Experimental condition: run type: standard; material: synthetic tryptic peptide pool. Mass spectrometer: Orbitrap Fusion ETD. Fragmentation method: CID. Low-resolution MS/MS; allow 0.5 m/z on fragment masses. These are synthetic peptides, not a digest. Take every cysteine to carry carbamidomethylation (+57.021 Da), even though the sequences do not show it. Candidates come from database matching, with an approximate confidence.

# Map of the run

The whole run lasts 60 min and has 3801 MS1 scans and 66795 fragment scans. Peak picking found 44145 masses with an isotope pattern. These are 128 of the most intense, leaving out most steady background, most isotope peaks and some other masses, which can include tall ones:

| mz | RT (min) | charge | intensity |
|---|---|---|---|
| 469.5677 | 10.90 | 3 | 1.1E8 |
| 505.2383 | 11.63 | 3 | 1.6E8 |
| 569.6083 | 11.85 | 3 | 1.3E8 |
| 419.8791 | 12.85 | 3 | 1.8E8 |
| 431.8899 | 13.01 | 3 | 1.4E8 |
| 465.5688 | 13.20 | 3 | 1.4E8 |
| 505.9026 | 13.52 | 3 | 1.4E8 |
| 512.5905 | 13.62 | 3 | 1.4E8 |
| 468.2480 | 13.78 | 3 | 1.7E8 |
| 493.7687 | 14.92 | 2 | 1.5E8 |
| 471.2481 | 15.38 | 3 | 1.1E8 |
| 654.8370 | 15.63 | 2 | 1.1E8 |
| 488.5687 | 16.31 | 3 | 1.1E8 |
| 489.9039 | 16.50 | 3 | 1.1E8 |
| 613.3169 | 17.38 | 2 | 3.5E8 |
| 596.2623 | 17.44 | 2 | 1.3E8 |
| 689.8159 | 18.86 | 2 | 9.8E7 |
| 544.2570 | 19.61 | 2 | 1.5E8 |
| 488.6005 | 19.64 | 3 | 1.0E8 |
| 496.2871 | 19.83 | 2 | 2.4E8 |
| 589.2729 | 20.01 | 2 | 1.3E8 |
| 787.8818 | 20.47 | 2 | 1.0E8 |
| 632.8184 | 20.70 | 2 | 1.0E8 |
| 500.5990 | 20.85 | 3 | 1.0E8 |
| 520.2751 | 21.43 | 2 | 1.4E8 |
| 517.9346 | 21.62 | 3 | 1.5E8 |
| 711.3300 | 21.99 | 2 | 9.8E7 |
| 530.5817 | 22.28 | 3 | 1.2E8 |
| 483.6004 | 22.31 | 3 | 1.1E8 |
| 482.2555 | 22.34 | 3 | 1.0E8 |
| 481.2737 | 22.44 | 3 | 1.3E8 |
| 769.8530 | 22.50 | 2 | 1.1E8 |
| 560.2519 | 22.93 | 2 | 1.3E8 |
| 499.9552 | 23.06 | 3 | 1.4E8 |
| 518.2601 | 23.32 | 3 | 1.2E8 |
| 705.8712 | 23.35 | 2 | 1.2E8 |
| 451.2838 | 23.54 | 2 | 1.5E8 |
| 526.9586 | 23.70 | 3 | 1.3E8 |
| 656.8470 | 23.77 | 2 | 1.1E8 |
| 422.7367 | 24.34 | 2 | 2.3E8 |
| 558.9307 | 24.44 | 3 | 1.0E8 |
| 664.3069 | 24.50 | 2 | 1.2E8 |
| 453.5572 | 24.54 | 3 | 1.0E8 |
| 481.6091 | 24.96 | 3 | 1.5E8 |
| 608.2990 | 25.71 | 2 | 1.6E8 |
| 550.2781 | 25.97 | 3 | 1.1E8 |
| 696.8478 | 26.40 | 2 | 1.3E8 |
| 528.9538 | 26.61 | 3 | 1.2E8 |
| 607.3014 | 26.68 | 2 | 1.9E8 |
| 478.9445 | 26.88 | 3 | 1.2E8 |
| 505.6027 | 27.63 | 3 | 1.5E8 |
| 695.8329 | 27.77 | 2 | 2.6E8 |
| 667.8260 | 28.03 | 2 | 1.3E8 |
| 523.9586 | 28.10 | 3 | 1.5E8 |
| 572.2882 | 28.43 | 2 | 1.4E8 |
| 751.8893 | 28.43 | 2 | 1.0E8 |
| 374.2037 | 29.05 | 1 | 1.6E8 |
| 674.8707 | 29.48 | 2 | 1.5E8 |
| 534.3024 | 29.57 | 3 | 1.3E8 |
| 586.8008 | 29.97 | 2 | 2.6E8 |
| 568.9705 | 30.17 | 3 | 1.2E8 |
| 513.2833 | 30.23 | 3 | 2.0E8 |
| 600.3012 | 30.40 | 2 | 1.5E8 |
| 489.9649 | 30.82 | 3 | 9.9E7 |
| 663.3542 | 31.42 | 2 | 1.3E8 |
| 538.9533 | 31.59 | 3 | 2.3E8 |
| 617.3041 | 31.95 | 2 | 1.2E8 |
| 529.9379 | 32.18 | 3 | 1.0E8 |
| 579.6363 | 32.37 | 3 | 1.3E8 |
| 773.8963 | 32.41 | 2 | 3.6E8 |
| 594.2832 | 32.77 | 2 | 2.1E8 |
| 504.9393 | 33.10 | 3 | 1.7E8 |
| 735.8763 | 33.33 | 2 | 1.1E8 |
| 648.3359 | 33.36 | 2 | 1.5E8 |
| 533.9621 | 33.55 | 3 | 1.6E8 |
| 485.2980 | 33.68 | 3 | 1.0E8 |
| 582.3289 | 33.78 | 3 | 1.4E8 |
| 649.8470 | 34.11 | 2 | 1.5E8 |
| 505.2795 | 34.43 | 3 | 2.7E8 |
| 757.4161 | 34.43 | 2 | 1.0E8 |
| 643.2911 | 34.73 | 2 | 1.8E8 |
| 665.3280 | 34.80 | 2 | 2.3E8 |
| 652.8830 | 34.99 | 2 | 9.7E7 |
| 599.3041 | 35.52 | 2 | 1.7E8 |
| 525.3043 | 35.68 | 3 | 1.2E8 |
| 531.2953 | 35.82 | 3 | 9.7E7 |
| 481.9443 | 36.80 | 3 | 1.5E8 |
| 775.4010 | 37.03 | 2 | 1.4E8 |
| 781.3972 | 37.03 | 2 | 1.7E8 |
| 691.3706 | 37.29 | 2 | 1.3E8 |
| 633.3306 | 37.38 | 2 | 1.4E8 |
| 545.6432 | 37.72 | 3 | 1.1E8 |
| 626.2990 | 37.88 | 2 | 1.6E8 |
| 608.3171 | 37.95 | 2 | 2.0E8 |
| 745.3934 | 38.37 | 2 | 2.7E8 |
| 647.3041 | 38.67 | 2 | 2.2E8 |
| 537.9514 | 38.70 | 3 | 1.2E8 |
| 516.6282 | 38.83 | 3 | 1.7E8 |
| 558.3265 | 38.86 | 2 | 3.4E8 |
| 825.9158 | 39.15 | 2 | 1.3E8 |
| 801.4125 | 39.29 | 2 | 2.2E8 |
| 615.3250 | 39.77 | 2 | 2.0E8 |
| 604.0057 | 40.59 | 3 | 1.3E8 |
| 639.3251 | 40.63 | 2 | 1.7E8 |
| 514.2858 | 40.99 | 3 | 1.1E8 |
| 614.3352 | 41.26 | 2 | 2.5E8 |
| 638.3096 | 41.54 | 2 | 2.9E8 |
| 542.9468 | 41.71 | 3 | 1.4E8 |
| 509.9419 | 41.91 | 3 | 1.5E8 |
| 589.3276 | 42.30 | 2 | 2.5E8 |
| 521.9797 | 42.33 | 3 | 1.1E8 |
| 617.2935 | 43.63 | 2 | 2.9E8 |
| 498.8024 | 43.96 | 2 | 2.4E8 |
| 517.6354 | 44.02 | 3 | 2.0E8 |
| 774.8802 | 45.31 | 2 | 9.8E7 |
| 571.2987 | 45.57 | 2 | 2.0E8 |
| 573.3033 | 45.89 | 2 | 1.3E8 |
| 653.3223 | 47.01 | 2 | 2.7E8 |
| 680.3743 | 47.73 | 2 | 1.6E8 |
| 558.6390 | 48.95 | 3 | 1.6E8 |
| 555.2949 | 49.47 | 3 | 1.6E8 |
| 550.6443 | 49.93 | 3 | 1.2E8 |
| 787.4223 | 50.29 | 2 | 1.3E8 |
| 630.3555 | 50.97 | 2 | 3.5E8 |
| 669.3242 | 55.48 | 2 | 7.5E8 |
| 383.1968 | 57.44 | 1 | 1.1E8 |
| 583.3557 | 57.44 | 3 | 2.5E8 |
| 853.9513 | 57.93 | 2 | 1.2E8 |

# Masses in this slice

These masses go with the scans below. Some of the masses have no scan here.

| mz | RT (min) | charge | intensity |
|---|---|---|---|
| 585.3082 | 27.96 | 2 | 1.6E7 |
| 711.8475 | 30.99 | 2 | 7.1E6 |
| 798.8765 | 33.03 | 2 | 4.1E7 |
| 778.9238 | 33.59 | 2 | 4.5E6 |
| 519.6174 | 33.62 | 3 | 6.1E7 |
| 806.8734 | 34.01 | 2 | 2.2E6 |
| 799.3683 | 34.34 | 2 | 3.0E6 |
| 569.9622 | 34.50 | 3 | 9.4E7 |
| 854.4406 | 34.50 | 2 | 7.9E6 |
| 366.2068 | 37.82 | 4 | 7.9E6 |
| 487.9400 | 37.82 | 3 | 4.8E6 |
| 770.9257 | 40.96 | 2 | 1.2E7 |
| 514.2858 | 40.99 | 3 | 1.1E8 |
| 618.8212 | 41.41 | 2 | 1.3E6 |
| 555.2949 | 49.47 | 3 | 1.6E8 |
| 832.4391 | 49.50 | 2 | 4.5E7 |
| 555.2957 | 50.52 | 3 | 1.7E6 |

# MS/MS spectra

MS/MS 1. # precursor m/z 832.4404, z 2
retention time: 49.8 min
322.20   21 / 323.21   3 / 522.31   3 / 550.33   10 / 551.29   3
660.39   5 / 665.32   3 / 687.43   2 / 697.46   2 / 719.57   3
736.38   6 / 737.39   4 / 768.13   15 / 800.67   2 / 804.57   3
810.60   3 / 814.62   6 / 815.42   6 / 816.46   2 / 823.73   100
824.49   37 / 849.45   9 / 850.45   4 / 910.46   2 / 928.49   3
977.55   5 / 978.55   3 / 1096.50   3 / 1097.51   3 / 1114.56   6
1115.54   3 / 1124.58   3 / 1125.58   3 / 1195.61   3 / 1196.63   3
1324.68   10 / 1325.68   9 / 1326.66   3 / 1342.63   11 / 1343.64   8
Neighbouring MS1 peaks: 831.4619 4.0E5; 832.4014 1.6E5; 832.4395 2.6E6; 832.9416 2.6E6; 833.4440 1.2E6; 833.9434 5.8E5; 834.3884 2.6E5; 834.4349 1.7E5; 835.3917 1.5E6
Peptide: EPLEAFKLADLDFR, near certain, 99%
Identified fragments:
y4+	550.33
y5+	665.32
y6+	736.38
y7+	849.45
y8+	977.55
y9+	1124.58
y10+	1195.61
y11+	1324.68
y12++	719.57
y13++	768.13
b6+	687.43
b7+	815.42
b8+	928.49
b10+	1114.56
b12+	1342.63
b5-H2O+	522.31
b8-H2O+	910.46
b10-H2O+	1096.50
y2+ or b3-H2O+	322.20
p-H2O++	823.73
y4+ isotope	551.29
y6+ isotope	737.39
b7+ isotope	816.46
y7+ isotope	850.45
y8+ isotope	978.55
b10+ isotope	1115.54
y9+ isotope	1125.58
y10+ isotope	1196.63
b12+ isotope	1343.64

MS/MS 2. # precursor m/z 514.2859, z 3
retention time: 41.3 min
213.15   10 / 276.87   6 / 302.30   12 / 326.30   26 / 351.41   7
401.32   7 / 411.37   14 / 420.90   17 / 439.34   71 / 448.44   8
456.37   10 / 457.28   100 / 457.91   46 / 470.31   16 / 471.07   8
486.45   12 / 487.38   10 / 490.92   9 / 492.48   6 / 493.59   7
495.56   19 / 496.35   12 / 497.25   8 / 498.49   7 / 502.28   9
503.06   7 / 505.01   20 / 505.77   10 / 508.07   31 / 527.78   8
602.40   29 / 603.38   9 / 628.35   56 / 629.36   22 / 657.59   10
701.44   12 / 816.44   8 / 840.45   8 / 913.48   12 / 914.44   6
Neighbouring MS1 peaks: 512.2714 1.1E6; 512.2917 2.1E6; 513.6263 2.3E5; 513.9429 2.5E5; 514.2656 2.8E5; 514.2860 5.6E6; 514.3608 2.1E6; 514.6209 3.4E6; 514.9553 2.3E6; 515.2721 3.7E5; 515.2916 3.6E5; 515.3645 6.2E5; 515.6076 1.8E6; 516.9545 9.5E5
Peptide: APKISMPDVDLNLK, very likely, 90%
Identified fragments:
y4+	487.38
y5+	602.40
y6+	701.44
y6++	351.41
y7+	816.44
y8+	913.48
y8++	457.28
y13+++	490.92
b6+	628.35
b8+	840.45
b8++	420.90
b10++	527.78
y8-H2O++	448.44
b9++ or y4-NH3+	470.31
y5+ isotope	603.38
b6+ isotope	629.36
y8+ isotope	914.44

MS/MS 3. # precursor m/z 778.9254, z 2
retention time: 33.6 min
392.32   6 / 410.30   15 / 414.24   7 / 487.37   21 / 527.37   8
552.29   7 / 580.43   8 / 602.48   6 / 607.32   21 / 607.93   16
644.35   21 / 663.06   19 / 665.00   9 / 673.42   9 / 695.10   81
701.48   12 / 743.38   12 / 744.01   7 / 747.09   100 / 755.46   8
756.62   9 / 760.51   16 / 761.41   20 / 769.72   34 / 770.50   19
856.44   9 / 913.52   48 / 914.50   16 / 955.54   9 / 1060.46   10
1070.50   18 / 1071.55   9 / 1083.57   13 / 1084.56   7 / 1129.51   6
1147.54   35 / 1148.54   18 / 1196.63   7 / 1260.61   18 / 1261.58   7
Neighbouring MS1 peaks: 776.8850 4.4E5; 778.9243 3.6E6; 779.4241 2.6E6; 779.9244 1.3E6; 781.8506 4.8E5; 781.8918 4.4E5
Relative to scan 2, the neutral mass is about 16.00 Da heavier. The peaks in common include scan 2's y4+, y5+, y6+ and y8+. Moved by the same mass: that scan's b6+ to 644.35, b8+ to 856.44.
Peptide: APKISM[Oxidation]PDVDLNLK, near certain, 99%
Identified fragments:
y4+	487.37
y5+	602.48
y6+	701.48
y8+	913.52
y9+	1060.46
y10+	1147.54
y11+	1260.61
y12++	695.10
y13++	743.38
b4+	410.30
b6+	644.35
b8+	856.44
b9+	955.54
b10+	1070.50
y10-H2O+	1129.51
b4-H2O+	392.32
p-H2O++	769.72
y8+ isotope	914.50
b10+ isotope	1071.55
y10+ isotope	1148.54
y11+ isotope	1261.58

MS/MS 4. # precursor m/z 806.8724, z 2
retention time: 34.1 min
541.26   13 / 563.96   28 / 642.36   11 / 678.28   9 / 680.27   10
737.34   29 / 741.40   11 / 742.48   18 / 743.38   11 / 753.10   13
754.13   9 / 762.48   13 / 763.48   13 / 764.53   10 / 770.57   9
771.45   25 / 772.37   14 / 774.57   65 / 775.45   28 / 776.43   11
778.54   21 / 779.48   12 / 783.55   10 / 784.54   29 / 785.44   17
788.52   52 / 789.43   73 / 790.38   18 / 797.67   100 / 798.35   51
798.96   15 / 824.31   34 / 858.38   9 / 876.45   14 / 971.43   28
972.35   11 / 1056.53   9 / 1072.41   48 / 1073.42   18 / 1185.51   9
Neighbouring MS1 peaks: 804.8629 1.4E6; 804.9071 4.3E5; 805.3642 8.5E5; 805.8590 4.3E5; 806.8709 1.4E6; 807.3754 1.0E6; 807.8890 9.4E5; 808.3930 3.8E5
Peptide: GEQLLTFSGNNM[Dioxidation]NR, very likely, 85% / none of these, long shot, 15%
Identified fragments:
y5+	680.27
y6+	737.34
y7+	824.31
y8+	971.43
y9+	1072.41
y10+	1185.51
y13++	778.54
b5+	541.26
b6+	642.36
b7+	789.43
b8+	876.45
b7-H2O+	771.45
b8-H2O+	858.38
p-H2O++	797.67
b7+ isotope	790.38
y8+ isotope	972.35
y9+ isotope	1073.42

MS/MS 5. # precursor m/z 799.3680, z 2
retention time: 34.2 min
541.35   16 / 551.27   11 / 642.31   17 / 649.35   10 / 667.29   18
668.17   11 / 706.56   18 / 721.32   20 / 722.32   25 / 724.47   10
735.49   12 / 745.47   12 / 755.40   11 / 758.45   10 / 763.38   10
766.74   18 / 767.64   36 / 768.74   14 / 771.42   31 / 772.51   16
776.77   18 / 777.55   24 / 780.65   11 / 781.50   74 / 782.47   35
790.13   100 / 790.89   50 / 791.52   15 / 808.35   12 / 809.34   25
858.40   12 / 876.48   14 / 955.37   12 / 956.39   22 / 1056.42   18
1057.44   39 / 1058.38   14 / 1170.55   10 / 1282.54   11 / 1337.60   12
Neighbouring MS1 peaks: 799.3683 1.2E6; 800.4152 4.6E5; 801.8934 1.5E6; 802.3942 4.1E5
Compared with scan 4, this peptide measures about 15.01 Da lighter. Recurring here: that scan's b5+ and b8+. Shifted by that mass: scan 4's y6+ to 722.32, y7+ to 809.34, y8+ to 956.39, y9+ to 1057.44, y10+ to 1170.55.
Peptide: GEQLLTFSGNNM[Oxidation]N[Deamidated]R, toss-up, 50% / GEQLLTFSGNN[Deamidated]M[Oxidation]NR, toss-up, 40% / GEQLLTFSGN[Deamidated]NM[Oxidation]NR, long shot, 5%
These differ only in where the modification sits.
Identified fragments, taking the likeliest candidate:
y4+	551.27
y6+	722.32
y7+	809.34
y8+	956.39
y9+	1057.44
y10+	1170.55
y12++	706.56
b5+	541.35
b8+	876.48
b8-H2O+	858.40
b6+ or y11++	642.31
p-H2O++	790.13
y9+ isotope	1058.38

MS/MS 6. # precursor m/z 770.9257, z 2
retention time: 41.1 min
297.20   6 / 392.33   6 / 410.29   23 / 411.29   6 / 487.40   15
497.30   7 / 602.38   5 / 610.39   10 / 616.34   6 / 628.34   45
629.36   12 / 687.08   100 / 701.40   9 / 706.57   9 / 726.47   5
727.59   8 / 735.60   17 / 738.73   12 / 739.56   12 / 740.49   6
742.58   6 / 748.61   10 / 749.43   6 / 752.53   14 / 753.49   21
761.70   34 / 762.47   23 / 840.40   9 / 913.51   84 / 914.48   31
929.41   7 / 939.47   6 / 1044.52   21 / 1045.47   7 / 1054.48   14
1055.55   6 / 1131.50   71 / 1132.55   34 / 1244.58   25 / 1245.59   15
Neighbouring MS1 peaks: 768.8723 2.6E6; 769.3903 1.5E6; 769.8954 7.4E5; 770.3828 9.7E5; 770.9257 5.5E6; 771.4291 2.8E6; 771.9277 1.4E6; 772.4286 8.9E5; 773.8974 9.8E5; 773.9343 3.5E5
The same neutral mass as scan 2, at another charge and at about the same time. Shared peaks include scan 2's b6+, b8+, y4+, y5+, y6+ and y8+.
Peptide: APKISMPDVDLNLK, near certain, 99%
Identified fragments:
y4+	487.40
y5+	602.38
y6+	701.40
y8+	913.51
y9+	1044.52
y10+	1131.50
y11+	1244.58
y12++	687.08
y13++	735.60
b3+	297.20
b4+	410.29
b5+	497.30
b6+	628.34
b8+	840.40
b9+	939.47
b10+	1054.48
y13-H2O++	726.47
b4-H2O+	392.33
b6-H2O+	610.39
p-H2O++	761.70
b4+ isotope	411.29
b6+ isotope	629.36
y8+ isotope	914.48
y9+ isotope	1045.47
b10+ isotope	1055.55
y10+ isotope	1132.55
y11+ isotope	1245.59

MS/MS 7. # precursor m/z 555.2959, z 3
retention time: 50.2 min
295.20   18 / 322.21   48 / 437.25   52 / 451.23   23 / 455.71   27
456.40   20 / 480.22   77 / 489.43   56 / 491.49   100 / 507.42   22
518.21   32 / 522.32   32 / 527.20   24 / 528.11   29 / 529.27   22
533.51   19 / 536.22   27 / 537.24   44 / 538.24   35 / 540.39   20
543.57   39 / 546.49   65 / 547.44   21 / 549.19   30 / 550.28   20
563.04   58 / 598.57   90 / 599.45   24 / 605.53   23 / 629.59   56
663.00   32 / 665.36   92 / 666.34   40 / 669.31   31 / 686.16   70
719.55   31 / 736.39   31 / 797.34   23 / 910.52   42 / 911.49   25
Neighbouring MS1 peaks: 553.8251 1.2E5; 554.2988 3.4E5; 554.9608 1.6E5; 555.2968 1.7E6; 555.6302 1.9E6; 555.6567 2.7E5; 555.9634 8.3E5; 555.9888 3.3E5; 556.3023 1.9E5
Same neutral mass as scan 1, at another charge and at about the same time. Recurring here: scan 1's y5+, y6+ and y12++.
Peptide: EPLEAFKLADLDFR, near certain, 99%
Identified fragments:
y2+	322.21
y3+	437.25
y5+	665.36
y6+	736.39
y8++	489.43
y9++	563.04
y10++	598.57
y11++	663.00
y12++	719.55
b5+	540.39
b4-H2O+	451.23
b7-H2O+	797.34
b8-H2O++	455.71
b11-H2O++	605.53
y5+ isotope	666.34

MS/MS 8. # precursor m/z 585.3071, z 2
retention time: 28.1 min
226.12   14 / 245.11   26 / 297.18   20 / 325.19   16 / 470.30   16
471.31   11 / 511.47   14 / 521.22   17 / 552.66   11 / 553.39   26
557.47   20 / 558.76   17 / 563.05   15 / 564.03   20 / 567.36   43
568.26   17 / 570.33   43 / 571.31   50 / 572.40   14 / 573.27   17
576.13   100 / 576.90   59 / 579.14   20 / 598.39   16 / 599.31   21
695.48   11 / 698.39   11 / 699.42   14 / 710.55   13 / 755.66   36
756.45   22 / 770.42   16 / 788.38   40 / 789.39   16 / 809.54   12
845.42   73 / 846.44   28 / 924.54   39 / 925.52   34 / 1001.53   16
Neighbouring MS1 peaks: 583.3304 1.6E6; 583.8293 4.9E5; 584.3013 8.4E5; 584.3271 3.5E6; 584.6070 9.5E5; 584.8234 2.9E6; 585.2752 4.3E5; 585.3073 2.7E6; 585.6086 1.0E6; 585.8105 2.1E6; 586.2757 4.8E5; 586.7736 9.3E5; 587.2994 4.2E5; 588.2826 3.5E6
Peptide: PAGVGPGLSVCR, likely, 75% / none of these, long shot, 25%
Identified fragments:
y4+	521.22
y7+	788.38
y8+	845.42
y10+	1001.53
b3+	226.12
b4+	325.19
y7-H2O+	770.42
a4+	297.18
p-H2O++	576.13
y7+ isotope	789.39
y8+ isotope	846.44

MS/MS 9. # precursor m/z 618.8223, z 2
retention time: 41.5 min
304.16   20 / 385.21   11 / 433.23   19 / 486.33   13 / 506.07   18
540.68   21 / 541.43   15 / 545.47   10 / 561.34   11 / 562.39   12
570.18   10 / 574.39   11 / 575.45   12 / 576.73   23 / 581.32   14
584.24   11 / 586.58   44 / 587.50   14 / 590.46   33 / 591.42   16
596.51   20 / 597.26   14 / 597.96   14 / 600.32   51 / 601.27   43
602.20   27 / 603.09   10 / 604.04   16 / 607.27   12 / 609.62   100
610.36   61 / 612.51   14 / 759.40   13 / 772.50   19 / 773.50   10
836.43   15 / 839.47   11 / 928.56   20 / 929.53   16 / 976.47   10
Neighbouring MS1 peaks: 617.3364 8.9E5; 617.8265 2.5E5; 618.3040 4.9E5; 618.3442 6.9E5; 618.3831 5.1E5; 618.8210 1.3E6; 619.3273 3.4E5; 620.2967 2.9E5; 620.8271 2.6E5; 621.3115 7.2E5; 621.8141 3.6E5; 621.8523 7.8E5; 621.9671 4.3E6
Peptide: unassigned

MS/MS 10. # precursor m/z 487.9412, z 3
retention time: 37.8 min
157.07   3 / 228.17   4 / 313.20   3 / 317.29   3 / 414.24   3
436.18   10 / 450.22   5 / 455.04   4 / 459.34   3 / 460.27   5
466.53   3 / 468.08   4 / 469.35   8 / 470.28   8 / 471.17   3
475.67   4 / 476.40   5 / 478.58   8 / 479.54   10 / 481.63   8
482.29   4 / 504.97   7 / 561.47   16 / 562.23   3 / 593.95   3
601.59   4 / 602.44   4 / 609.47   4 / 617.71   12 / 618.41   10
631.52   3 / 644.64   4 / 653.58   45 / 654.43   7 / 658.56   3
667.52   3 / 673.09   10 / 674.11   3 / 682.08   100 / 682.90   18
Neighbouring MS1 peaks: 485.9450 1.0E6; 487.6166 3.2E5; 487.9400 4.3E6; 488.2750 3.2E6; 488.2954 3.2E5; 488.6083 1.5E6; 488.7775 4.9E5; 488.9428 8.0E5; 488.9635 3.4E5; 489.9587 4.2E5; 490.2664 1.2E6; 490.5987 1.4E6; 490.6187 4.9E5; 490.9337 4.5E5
Peptide: VGALLHFGNMKFK, near certain, 99%
Identified fragments:
y8++	504.97
y9++	561.47
y10++	617.71
y11++	653.58
y12++	682.08
b2+	157.07
b3+	228.17
b12++	658.56

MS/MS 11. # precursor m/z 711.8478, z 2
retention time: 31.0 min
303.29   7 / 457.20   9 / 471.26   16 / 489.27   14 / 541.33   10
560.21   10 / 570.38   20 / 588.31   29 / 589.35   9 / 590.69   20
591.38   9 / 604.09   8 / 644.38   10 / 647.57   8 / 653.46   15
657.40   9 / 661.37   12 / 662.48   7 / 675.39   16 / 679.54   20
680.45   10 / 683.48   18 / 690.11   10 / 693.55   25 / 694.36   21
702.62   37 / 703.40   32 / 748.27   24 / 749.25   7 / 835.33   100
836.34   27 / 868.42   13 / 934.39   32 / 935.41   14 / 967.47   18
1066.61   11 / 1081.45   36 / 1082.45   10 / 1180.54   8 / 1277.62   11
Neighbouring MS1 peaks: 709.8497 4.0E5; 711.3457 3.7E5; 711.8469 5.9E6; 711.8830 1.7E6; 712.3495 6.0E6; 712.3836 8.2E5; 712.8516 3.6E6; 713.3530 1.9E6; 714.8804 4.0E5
Peptide: EIVFVSSDQDQR, near certain, 99%
Identified fragments:
y2+	303.29
y5+	661.37
y6+	748.27
y7+	835.33
y8+	934.39
y9+	1081.45
y9++	541.33
y10+	1180.54
y10++	590.69
y11++	647.57
b4+	489.27
b5+	588.31
b6+	675.39
b4-H2O+	471.26
b5-H2O+	570.38
b6-H2O+	657.40
p-H2O++	702.62
b5+ isotope	589.35
y6+ isotope	749.25
y7+ isotope	836.34
y8+ isotope	935.41
y9+ isotope	1082.45

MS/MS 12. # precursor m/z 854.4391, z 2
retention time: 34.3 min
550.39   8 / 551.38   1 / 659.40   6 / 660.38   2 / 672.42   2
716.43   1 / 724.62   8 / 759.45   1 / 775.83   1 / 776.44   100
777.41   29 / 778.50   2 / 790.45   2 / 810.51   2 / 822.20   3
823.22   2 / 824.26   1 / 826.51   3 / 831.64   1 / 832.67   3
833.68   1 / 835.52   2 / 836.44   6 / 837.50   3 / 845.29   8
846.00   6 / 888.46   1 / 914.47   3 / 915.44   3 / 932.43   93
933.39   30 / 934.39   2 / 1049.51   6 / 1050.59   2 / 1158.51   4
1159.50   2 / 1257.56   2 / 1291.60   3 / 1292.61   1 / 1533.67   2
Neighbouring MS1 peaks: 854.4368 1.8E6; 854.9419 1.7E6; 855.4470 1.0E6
Peptide: YPRLEGTDPEVLYR, near certain, 99%
Identified fragments:
y4+	550.39
y6+	776.44
y9+	1049.51
y11+	1291.60
y12++	724.62
b5+	659.40
b8+	932.43
b10+	1158.51
b11+	1257.56
b13+	1533.67
b8-H2O+	914.47
p-H2O++	845.29
y4+ isotope	551.38
b5+ isotope	660.38
y6+ isotope	777.41
b8+ isotope	933.39
y9+ isotope	1050.59
b10+ isotope	1159.50
y11+ isotope	1292.61

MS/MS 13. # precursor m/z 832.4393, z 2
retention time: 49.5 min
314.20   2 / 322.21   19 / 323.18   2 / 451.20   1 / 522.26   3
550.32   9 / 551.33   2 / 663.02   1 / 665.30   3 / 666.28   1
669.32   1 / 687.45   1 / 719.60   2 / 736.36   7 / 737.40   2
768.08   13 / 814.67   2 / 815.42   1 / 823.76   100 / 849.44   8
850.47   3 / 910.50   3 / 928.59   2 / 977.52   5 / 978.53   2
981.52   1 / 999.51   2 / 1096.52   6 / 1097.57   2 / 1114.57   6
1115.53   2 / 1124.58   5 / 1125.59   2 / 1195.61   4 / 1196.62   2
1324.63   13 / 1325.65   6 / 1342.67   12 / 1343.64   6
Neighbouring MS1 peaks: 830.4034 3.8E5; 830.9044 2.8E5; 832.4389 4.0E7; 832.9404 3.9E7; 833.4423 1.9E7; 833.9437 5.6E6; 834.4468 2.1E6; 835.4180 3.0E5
The same neutral mass as scan 7, in a different charge state. Shared peaks include scan 7's y2+, y5+, y6+ and y12++.
Peptide: EPLEAFKLADLDFR, near certain, 99%
Identified fragments:
y2+	322.21
y4+	550.32
y5+	665.30
y6+	736.36
y7+	849.44
y8+	977.52
y9+	1124.58
y10+	1195.61
y11+	1324.63
y12++	719.60
y13++	768.08
b7+	815.42
b8+	928.59
b9+	999.51
b10+	1114.57
b12+	1342.67
b4-H2O+	451.20
b5-H2O+	522.26
b6-H2O+	669.32
b8-H2O+	910.50
b9-H2O+	981.52
b10-H2O+	1096.52
p-H2O++	823.76
y4+ isotope	551.33
y5+ isotope	666.28
y6+ isotope	737.40
y7+ isotope	850.47
y8+ isotope	978.53
b10+ isotope	1115.53
y9+ isotope	1125.59
y10+ isotope	1196.62
b12+ isotope	1343.64

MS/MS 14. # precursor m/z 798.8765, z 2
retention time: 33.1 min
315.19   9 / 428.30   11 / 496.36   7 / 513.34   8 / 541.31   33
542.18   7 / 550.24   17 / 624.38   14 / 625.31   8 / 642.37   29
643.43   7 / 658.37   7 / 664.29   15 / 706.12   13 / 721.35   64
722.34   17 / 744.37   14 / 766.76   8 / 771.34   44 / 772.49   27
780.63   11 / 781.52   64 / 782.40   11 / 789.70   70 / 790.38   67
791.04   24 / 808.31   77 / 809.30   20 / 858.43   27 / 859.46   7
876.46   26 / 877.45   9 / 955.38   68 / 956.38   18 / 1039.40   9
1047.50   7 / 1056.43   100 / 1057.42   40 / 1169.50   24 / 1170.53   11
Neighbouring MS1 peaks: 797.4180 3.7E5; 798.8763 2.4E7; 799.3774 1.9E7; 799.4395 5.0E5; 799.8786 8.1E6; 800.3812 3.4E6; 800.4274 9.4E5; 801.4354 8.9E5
Relative to scan 4, this peptide measures about 15.99 Da lighter. The peaks in common include that scan's b5+, b6+ and b8+. Moved by the same mass: that scan's y5+ to 664.29, y6+ to 721.35, y7+ to 808.31, y8+ to 955.38, y9+ to 1056.43.
Peptide: GEQLLTFSGNNM[Oxidation]NR, near certain, 99%
Identified fragments:
y4+	550.24
y5+	664.29
y6+	721.35
y7+	808.31
y8+	955.38
y9+	1056.43
y10+	1169.50
y12++	706.12
b3+	315.19
b4+	428.30
b5+	541.31
b6+	642.37
b8+	876.46
b10+	1047.50
y9-NH3+	1039.40
b6-H2O+	624.38
b7-H2O+	771.34
b8-H2O+	858.43
a5+	513.34
p-H2O++	789.70
b5+ isotope	542.18
b6+ isotope	643.43
y6+ isotope	722.34
b7-H2O+ isotope	772.49
y7+ isotope	809.30
b8+ isotope	877.45
y8+ isotope	956.38
y9+ isotope	1057.42
y10+ isotope	1170.53

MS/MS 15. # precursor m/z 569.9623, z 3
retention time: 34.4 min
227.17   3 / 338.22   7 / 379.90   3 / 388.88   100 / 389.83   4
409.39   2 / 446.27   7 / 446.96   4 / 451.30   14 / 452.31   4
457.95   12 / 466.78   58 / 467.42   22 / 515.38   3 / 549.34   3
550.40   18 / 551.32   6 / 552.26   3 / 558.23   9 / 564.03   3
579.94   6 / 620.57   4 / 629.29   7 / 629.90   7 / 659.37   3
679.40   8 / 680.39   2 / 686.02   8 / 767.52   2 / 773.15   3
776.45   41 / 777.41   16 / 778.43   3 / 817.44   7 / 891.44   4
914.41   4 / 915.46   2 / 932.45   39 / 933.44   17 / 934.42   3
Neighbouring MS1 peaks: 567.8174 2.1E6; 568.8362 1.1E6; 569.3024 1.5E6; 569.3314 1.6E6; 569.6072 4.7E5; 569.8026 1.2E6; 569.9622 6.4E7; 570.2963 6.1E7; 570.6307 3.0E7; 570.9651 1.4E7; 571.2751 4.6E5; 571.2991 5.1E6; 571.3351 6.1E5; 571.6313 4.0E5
Same neutral mass as scan 12, at another charge and at about the same time. The peaks in common include that scan's b5+, b8+, y4+ and y6+.
Peptide: YPRLEGTDPEVLYR, near certain, 99%
Identified fragments:
y2+	338.22
y3+	451.30
y4+	550.40
y5+	679.40
y6+	776.45
y6++	388.88
y7+	891.44
y7++	446.27
y13++	773.15
b5+	659.37
b7+	817.44
b7++	409.39
b8+	932.45
b8++	466.78
b9++	515.38
b10++	579.94
b11++	629.29
b12++	686.02
b13++	767.52
b8-H2O++	457.95
y3+ isotope	452.31
y4+ isotope	551.32
y5+ isotope	680.39
y6+ isotope	777.41
b8+ isotope	933.44

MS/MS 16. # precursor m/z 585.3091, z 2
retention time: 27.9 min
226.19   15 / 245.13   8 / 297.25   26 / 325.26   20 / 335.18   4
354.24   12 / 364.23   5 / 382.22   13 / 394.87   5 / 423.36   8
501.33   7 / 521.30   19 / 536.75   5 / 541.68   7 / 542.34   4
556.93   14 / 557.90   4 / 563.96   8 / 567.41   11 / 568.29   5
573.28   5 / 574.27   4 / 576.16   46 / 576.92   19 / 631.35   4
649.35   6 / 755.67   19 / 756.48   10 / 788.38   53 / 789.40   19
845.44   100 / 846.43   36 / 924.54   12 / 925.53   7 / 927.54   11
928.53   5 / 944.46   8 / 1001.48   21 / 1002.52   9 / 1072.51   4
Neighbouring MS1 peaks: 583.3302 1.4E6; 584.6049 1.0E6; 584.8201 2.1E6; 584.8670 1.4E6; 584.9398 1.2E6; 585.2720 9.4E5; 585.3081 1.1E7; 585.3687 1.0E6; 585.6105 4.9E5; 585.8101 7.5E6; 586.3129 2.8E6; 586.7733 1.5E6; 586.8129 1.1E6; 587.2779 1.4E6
Peptide: PAGVGPGLSVCR, near certain, 99%
Identified fragments:
y2+	335.18
y4+	521.30
y7+	788.38
y7++	394.87
y8+	845.44
y8++	423.36
y9+	944.46
y10+	1001.48
y10++	501.33
y11+	1072.51
y11++	536.75
b3+	226.19
b4+	325.26
b5+	382.22
b8+	649.35
y9-NH3+	927.54
b5-H2O+	364.23
b8-H2O+	631.35
a4+	297.25
a5+	354.24
p-H2O++	576.16
y7+ isotope	789.40
y8+ isotope	846.43
y9-NH3+ isotope	928.53
y10+ isotope	1002.52

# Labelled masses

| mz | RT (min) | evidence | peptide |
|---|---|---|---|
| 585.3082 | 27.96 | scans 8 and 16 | PAGVGPGLSVCR |
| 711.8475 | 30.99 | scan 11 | EIVFVSSDQDQR |
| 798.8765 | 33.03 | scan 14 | GEQLLTFSGNNM[Oxidation]NR |
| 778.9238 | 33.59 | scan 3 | APKISM[Oxidation]PDVDLNLK |
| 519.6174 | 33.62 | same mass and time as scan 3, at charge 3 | APKISM[Oxidation]PDVDLNLK |
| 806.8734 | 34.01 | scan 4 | GEQLLTFSGNNM[Dioxidation]NR |
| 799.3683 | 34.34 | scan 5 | GEQLLTFSGNNM[Oxidation]N[Deamidated]R (site uncertain) |
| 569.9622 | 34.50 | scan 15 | YPRLEGTDPEVLYR |
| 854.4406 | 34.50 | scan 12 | YPRLEGTDPEVLYR |
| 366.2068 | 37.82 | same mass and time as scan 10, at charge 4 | VGALLHFGNMKFK |
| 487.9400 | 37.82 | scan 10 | VGALLHFGNMKFK |
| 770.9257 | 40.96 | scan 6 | APKISMPDVDLNLK |
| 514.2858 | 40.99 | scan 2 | APKISMPDVDLNLK |
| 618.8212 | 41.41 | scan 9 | unassigned |
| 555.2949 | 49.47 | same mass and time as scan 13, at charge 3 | EPLEAFKLADLDFR |
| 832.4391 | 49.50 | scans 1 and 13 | EPLEAFKLADLDFR |
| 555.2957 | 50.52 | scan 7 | EPLEAFKLADLDFR |